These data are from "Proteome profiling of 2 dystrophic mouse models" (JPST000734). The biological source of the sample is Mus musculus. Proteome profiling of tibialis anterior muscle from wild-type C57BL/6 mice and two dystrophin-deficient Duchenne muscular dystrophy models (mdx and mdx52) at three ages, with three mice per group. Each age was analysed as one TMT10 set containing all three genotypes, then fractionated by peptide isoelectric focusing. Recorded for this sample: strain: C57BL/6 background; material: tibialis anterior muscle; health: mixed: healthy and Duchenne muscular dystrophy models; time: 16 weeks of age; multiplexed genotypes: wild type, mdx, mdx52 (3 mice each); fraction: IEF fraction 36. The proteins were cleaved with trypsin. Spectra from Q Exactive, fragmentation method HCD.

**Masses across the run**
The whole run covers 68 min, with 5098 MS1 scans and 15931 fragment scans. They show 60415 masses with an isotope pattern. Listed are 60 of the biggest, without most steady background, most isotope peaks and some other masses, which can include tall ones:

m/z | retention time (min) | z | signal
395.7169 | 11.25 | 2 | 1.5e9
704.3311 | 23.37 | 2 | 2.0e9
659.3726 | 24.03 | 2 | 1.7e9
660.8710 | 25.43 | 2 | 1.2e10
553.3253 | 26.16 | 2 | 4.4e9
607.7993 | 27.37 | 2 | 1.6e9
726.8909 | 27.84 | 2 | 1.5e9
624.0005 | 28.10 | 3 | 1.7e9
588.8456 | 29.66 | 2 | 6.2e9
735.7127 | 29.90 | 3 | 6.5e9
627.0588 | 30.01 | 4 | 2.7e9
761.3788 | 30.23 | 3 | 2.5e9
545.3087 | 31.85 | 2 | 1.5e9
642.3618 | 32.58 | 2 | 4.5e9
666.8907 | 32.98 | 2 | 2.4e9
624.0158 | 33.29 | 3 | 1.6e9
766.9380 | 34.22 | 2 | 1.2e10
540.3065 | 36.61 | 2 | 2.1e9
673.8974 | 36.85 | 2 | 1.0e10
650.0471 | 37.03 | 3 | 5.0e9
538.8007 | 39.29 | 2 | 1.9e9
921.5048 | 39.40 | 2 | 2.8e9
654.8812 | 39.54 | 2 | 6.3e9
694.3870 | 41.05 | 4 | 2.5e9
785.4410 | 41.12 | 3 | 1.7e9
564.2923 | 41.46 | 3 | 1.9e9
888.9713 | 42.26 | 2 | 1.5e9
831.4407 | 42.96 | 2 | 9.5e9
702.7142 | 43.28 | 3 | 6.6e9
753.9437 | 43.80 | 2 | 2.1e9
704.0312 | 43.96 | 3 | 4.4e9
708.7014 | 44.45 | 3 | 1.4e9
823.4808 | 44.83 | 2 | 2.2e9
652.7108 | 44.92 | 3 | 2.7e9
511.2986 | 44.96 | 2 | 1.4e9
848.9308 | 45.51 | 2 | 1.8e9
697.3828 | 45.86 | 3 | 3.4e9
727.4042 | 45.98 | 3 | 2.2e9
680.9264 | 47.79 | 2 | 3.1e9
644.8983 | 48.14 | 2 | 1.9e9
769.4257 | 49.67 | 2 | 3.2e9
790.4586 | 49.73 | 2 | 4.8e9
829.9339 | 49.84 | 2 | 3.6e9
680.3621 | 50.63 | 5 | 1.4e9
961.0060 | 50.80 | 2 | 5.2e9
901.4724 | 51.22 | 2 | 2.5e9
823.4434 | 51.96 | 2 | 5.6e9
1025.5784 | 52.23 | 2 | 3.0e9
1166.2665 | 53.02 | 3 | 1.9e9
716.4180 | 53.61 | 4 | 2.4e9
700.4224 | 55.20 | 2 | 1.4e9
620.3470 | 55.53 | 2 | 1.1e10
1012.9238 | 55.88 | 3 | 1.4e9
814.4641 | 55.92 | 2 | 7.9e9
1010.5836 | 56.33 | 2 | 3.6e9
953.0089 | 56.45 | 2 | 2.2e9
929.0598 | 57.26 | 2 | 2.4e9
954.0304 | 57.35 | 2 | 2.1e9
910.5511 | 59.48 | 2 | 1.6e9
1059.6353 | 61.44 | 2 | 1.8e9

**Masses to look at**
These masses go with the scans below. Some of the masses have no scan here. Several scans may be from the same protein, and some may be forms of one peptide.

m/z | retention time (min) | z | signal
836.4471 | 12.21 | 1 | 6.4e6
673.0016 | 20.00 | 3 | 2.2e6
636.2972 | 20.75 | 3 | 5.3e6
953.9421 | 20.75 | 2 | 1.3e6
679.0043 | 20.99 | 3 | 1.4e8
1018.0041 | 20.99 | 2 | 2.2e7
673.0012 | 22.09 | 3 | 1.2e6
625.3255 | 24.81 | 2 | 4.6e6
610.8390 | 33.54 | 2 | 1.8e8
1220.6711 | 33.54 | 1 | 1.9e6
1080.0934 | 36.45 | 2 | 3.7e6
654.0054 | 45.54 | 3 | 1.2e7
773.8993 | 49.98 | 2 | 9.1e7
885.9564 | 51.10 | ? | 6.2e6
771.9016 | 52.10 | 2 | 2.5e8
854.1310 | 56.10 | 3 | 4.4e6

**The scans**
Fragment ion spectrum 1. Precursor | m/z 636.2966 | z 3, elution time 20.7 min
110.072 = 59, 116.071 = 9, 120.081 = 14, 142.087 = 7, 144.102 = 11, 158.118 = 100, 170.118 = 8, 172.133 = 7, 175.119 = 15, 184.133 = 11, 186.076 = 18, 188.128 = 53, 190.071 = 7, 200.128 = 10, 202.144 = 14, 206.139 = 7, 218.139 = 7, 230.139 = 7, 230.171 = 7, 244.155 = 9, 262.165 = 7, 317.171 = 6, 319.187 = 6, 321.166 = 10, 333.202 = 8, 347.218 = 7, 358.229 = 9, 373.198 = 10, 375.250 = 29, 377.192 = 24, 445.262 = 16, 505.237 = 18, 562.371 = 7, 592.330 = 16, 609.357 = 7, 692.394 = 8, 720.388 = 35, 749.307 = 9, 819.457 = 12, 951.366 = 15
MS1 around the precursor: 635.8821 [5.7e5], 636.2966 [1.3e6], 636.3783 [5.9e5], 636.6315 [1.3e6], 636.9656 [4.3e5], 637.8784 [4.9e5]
Likeliest peptide: (+229.16)-QSFQVHSDEDNSER
Match probability: 99%
Protein: LYR motif-containing protein 9 (Lyrm9, Q3UN90)
Identified fragments: 110.072 = Imm-H, 720.388 = b4, 505.237 = y4, 592.330 = b3, 445.262 = b2, 175.119 = y1, 951.366 = y8, 120.081 = Imm-F, 819.457 = b5, 358.229 = b1, 749.307 = y6, 692.394 = a4, 230.171 = intact tag

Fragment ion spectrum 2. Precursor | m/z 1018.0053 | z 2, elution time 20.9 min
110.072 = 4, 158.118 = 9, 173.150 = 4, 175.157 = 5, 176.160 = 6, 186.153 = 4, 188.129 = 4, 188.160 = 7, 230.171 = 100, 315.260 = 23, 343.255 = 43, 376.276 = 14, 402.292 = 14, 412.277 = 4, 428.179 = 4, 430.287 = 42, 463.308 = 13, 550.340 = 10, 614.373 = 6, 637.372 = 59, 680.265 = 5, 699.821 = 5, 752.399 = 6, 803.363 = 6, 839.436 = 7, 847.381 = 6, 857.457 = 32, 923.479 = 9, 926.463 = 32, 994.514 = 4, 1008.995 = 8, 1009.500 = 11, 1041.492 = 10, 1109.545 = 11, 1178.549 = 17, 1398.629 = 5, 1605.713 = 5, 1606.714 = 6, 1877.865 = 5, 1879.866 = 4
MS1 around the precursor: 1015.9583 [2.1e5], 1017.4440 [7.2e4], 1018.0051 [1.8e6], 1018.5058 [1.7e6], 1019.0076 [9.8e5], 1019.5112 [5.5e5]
Likeliest peptide: (+229.16)-LSPSQDHDSSDSSSK(+229.16)
Match probability: 99%
Protein: Striated muscle-specific serine/threonine-protein kinase (Speg, Q62407)
Identified fragments: 230.171 = intact tag, 637.372 = y4, 343.255 = b1, 430.287 = b2, 926.463 = y7, 857.457 = b6, 315.260 = a1, 1178.549 = y9, 376.276 = y1, 402.292 = a2, 463.308 = y2, 1109.545 = b8, 1009.500 = precursor-H2O++ isotope, 1041.492 = y8, 550.340 = y3, 1008.995 = precursor-H2O++, 839.436 = y6, 803.363 = y13++, 752.399 = y5, 1606.714 = y13 isotope, 614.373 = b4, 1398.629 = b11, 699.821 = b11++, 1605.713 = y13, 680.265 = internal PSQDHD, 428.179 = internal PSQD, 412.277 = b2-H2O, 110.072 = Imm-H, 994.514 = b7

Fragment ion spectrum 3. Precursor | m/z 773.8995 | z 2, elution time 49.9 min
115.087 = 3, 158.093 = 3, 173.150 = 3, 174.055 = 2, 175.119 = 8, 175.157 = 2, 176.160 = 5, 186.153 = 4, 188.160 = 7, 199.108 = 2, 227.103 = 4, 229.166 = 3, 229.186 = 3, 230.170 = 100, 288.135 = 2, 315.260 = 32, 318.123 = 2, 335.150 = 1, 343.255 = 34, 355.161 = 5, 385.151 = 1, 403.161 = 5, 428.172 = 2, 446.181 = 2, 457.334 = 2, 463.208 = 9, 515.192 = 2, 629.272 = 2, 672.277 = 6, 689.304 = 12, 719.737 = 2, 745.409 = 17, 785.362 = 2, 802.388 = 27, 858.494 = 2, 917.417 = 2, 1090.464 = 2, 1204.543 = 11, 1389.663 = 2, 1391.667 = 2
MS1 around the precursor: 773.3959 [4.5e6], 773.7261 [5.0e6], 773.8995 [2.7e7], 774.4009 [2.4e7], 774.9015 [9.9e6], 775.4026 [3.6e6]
Likeliest peptide: (+229.16)-LPW(+3.99)DIPEQC(+57.02)R
Match probability: 90%
Protein: Carnitine O-palmitoyltransferase 1, muscle isoform (Cpt1b, Q924X2)
Identified fragments: 230.170 = intact tag, 343.255 = b1, 315.260 = a1, 802.388 = y6, 745.409 = b4, 689.304 = y5, 1204.543 = y9, 463.208 = y3, 175.119 = y1, 672.277 = y5-NH3, 355.161 = internal PEQ, 403.161 = internal PW(+3.99)D, 227.103 = internal PE, 158.093 = y1-NH3, 858.494 = b5, 917.417 = y7, 785.362 = y6-NH3, 1090.464 = y8-NH3, 515.192 = internal PEQC(+57.02), 288.135 = internal PW(+3.99), 318.123 = y2-NH3, 199.108 = internal PE-CO, 446.181 = y3-NH3, 335.150 = y2

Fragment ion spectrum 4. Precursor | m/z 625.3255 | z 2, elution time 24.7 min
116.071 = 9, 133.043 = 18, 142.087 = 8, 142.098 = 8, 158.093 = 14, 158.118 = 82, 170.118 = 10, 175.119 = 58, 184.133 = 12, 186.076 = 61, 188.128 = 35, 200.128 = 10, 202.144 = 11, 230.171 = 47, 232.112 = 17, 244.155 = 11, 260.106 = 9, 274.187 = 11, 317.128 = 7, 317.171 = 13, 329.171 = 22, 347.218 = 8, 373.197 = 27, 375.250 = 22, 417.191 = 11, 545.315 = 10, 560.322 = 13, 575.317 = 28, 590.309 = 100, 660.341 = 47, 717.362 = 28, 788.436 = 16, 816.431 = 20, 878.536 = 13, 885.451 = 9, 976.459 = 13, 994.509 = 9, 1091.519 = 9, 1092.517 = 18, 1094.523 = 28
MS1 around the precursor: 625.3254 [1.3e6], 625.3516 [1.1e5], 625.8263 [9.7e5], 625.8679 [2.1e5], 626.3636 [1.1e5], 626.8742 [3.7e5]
Likeliest peptide: (+229.16)-SK(+100.02)DGVC(+57.02)VR
Match probability: 90%
Protein: Puromycin-sensitive aminopeptidase (Npepps, Q11011)
Identified fragments: 590.309 = y5, 175.119 = y1, 660.341 = b3, 230.171 = intact tag, 717.362 = b4, 816.431 = b5, 133.043 = Imm-C(cam), 788.436 = a5, 158.093 = y1-NH3, 976.459 = b6, 274.187 = y2, 417.191 = y3-NH3, 545.315 = b2, 317.128 = internal GVC(+57.02)

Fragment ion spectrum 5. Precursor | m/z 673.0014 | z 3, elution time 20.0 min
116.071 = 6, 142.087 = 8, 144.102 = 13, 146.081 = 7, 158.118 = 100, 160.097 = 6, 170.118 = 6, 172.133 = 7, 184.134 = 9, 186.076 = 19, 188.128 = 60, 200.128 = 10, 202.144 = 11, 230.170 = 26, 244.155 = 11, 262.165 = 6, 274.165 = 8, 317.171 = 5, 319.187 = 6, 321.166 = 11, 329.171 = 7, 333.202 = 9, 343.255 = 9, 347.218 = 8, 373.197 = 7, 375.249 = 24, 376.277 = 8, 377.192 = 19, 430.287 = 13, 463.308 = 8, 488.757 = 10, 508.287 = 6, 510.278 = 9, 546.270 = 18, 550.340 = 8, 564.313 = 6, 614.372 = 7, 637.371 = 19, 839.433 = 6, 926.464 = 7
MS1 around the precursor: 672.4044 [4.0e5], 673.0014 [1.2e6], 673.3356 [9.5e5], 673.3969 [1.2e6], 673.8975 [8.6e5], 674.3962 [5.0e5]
Compared with scan 2, the neutral mass is about 18.01 Da lighter. The peaks in common include that scan's b1, b2, b4, y1, y2, y3, y4 and y7.
Likeliest peptide: (+229.16)-LSPSQD(-18.01)HDSSDSSSK(+229.16)
Match probability: 75%
Alternatives: (+229.16)-LSPSQDHD(-18.01)SSDSSSK(+229.16) 10%; anything else 15%
The site of the modification is ambiguous.
Protein: Striated muscle-specific serine/threonine-protein kinase (Speg, Q62407)
Identified fragments (top candidate): 230.170 = intact tag, 637.371 = y4, 546.270 = b8++, 430.287 = b2, 488.757 = b7++, 343.255 = b1, 550.340 = y3, 463.308 = y2, 376.277 = y1, 614.372 = b4, 926.464 = y7, 319.187 = y4++

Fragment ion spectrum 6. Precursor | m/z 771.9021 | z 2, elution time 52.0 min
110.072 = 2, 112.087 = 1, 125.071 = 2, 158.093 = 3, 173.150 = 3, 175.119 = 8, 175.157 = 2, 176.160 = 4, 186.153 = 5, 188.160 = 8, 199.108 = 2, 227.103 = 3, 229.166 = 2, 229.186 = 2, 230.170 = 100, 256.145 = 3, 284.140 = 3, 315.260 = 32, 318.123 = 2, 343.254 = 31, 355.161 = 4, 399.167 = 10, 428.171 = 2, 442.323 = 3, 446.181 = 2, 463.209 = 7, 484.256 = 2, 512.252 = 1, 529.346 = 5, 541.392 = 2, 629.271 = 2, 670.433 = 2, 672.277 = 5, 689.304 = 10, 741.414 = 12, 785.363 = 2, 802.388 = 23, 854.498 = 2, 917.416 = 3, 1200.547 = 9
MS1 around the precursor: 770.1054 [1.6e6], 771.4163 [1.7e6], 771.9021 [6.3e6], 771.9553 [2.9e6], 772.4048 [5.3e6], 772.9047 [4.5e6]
Relative to scan 3, the neutral mass is about 3.99 Da lighter. The peaks in common include that scan's b1, y1, y3, y5, y6 and y7. Shifted by that mass: that scan's b4 to 741.414, b5 to 854.498, y9 to 1200.547.
Likeliest peptide: (+229.16)-LPWDIPEQC(+57.02)R
Match probability: 99%
Protein: Carnitine O-palmitoyltransferase 1, muscle isoform (Cpt1b, Q924X2)
Identified fragments: 230.170 = intact tag, 315.260 = a1, 343.254 = b1, 802.388 = y6, 741.414 = b4, 399.167 = internal PWD, 689.304 = y5, 1200.547 = y9, 175.119 = y1, 463.209 = y3, 672.277 = y5-NH3, 355.161 = internal PEQ, 158.093 = y1-NH3, 227.103 = internal PE, 284.140 = internal PW, 256.145 = internal PW-CO, 917.416 = y7, 446.181 = y3-NH3, 785.363 = y6-NH3, 854.498 = b5, 199.108 = internal PE-CO, 318.123 = y2-NH3, 112.087 = Imm-R-NH3, 512.252 = internal PWDI

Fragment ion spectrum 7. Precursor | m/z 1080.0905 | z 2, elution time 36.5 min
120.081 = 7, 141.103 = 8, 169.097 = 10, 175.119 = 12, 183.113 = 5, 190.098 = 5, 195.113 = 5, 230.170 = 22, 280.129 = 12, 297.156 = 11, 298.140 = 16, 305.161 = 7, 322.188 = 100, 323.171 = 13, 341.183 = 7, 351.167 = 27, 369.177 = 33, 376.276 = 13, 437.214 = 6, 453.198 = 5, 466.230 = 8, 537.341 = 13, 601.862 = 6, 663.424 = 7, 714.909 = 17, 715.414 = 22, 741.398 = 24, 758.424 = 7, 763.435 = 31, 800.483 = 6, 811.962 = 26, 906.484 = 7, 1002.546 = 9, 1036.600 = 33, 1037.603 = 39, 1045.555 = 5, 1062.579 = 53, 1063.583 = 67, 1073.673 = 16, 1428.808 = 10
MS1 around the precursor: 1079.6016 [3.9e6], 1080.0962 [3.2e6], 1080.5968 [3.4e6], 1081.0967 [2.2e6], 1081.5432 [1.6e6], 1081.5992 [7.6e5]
Likeliest peptide: not identified

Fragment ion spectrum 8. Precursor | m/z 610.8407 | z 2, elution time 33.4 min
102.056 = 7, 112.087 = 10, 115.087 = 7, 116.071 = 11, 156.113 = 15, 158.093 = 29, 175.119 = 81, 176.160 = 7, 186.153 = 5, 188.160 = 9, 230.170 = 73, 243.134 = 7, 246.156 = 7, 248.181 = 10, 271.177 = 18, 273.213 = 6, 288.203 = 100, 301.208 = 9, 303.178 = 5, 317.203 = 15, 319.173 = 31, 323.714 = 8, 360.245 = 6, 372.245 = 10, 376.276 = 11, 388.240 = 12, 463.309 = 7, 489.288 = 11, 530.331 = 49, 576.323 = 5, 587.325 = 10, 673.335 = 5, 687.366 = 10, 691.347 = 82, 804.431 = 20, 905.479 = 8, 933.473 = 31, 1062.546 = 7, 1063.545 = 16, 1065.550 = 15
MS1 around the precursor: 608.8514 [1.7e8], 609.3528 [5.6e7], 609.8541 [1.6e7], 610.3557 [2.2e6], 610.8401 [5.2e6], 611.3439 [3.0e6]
Likeliest peptide: (+229.16)-SATSDLELR
Match probability: 99%
Protein: Striated muscle-specific serine/threonine-protein kinase (Speg, Q62407)
Identified fragments: 288.203 = y2, 691.347 = b5, 175.119 = y1, 230.170 = intact tag, 530.331 = y4, 933.473 = b7, 158.093 = y1-NH3, 804.431 = b6, 271.177 = y2-NH3, 317.203 = b1, 388.240 = b2, 489.288 = b3, 112.087 = Imm-R-NH3, 905.479 = a7, 243.134 = internal LE, 102.056 = Imm-E, 360.245 = a2, 673.335 = b5-H2O, 576.323 = b4

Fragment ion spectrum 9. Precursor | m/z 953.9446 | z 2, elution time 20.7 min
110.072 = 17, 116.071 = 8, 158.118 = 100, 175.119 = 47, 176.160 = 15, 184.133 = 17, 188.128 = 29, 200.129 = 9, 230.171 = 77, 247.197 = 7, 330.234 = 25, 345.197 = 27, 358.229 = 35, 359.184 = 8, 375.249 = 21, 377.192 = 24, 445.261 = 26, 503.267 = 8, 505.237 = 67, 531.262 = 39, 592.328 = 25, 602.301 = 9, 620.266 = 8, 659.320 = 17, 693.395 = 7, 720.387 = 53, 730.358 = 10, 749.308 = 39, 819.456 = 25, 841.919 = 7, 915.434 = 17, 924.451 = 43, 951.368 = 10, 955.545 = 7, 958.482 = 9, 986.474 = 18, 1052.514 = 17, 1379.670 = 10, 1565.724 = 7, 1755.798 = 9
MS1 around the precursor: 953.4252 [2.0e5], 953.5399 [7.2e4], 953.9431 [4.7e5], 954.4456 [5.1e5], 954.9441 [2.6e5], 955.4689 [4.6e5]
The same neutral mass as scan 1, in a different charge state and at about the same time. Recurring here: that scan's b2, b3, b4, b5, y1, y4, y6 and y8.
Likeliest peptide: (+229.16)-QSFQVHSDEDNSER
Match probability: 99%
Protein: LYR motif-containing protein 9 (Lyrm9, Q3UN90)
Identified fragments: 230.171 = intact tag, 505.237 = y4, 720.387 = b4, 175.119 = y1, 749.308 = y6, 358.229 = b1, 445.261 = b2, 819.456 = b5, 592.328 = b3, 330.234 = a1, 110.072 = Imm-H, 951.368 = y8, 620.266 = y5

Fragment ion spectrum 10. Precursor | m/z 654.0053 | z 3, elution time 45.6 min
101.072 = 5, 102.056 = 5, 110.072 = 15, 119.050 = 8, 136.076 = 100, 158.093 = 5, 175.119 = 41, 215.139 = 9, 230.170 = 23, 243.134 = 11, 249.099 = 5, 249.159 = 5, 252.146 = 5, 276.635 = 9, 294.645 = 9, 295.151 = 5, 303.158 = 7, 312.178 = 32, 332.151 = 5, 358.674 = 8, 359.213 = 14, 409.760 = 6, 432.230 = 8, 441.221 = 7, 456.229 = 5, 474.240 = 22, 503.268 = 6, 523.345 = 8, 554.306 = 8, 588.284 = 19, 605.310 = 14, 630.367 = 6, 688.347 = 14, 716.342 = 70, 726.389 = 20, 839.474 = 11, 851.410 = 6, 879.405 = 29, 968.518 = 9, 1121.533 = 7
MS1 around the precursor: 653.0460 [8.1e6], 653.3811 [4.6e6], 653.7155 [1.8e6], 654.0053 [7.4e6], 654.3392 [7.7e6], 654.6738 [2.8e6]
Likeliest peptide: (+229.16)-EDNQYLELATLEHR
Match probability: 99%
Protein: Mitochondrial potassium channel (Ccdc51, Q3URS9)
Identified fragments: 136.076 = Imm-Y, 716.342 = b4, 175.119 = y1, 312.178 = y2, 879.405 = b5, 230.170 = intact tag, 474.240 = b2, 726.389 = y6, 588.284 = b3, 110.072 = Imm-H, 688.347 = a4, 359.213 = b1, 243.134 = internal LE, 839.474 = y7, 968.518 = y8, 215.139 = internal TL, 554.306 = y4, 441.221 = y3, 1121.533 = b7, 851.410 = a5, 158.093 = y1-NH3, 295.151 = y2-NH3, 456.229 = b2-H2O, 101.072 = Imm-Q, 102.056 = Imm-E

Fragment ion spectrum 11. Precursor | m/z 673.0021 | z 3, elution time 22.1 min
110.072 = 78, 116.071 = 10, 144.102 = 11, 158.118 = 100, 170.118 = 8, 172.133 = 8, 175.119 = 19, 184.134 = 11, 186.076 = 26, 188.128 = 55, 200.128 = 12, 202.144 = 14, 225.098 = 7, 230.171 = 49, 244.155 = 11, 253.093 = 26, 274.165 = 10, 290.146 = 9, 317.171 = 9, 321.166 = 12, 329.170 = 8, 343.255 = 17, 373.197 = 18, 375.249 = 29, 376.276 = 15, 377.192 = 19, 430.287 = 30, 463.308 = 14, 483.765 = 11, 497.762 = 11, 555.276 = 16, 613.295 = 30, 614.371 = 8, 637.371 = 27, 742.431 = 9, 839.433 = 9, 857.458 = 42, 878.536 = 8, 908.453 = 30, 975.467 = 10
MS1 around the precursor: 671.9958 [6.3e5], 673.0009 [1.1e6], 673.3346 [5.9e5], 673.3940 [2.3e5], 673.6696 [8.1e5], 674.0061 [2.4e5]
Likeliest peptide: (+229.16)-LSPSQDHDS(-18.01)SDSSSK(+229.16)
Match probability: 45%
Alternatives: (+229.16)-LSPSQDHDSSD(-18.01)SSSK(+229.16) 35%; anything else 20%
The site of the modification is ambiguous.
Protein: Striated muscle-specific serine/threonine-protein kinase (Speg, Q62407)
Identified fragments (top candidate): 110.072 = Imm-H, 230.171 = intact tag, 857.458 = b6, 908.453 = y7, 430.287 = b2, 637.371 = y4, 343.255 = b1, 555.276 = b8++, 376.276 = y1, 463.308 = y2, 497.762 = b7++, 742.431 = b5, 839.433 = y6, 614.371 = b4

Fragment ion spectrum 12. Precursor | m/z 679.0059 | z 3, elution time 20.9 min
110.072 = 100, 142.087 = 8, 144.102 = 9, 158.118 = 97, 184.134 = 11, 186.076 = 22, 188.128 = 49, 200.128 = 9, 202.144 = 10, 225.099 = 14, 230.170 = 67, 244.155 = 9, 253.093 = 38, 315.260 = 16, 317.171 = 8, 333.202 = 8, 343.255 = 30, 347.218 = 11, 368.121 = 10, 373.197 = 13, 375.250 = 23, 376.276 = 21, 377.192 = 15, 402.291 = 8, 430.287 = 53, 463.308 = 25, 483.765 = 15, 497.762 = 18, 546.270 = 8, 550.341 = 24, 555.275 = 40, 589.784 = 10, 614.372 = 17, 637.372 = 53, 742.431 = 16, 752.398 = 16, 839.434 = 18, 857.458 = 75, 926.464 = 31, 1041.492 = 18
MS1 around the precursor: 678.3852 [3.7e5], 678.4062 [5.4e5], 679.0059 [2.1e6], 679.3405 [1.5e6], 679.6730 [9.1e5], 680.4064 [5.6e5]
Same neutral mass as scan 2, in a different charge state and at about the same time. The peaks in common include that scan's y1, y2, y3, y4, y5, y6, y7 and y8.
Likeliest peptide: (+229.16)-LSPSQDHDSSDSSSK(+229.16)
Match probability: 99%
Protein: Striated muscle-specific serine/threonine-protein kinase (Speg, Q62407)
Identified fragments: 110.072 = Imm-H, 857.458 = b6, 230.170 = intact tag, 637.372 = y4, 430.287 = b2, 555.275 = b8++, 253.093 = internal DH, 926.464 = y7, 343.255 = b1, 463.308 = y2, 550.341 = y3, 376.276 = y1, 1041.492 = y8, 839.434 = y6, 497.762 = b7++, 614.372 = b4, 742.431 = b5, 752.398 = y5, 315.260 = a1, 225.099 = internal DH-CO, 368.121 = internal DHD, 589.784 = y9++, 402.291 = a2, 546.270 = b8-H2O++

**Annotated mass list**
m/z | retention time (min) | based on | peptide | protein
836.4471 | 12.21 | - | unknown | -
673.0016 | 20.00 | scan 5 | (+229.16)-LSPSQD(-18.01)HDSSDSSSK(+229.16) (site uncertain) | Speg
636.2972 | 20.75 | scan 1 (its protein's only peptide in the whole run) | (+229.16)-QSFQVHSDEDNSER | Lyrm9 (rests on one peptide)
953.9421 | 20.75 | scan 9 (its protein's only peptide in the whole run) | (+229.16)-QSFQVHSDEDNSER | Lyrm9 (rests on one peptide)
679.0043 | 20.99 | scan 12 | (+229.16)-LSPSQDHDSSDSSSK(+229.16) | Speg
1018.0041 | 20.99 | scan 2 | (+229.16)-LSPSQDHDSSDSSSK(+229.16) | Speg
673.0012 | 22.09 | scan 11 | (+229.16)-LSPSQDHDS(-18.01)SDSSSK(+229.16) (site uncertain) | Speg
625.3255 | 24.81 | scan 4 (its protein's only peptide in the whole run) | (+229.16)-SK(+100.02)DGVC(+57.02)VR | Npepps (rests on one peptide)
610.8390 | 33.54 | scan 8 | (+229.16)-SATSDLELR | Speg
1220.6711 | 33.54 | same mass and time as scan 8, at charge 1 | (+229.16)-SATSDLELR | Speg
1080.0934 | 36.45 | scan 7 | unknown | -
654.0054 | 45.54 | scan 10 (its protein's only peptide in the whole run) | (+229.16)-EDNQYLELATLEHR | Ccdc51 (rests on one peptide)
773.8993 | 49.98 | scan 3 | (+229.16)-LPW(+3.99)DIPEQC(+57.02)R | Cpt1b
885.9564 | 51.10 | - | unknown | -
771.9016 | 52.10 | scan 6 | (+229.16)-LPWDIPEQC(+57.02)R | Cpt1b
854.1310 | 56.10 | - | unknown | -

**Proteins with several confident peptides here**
- Scans 2, 5, 8, 11 and 12: 2 peptides of Striated muscle-specific serine/threonine-protein kinase (Speg, Q62407). These scans cover residues 490-498 and 857-871 of its 3262 residues.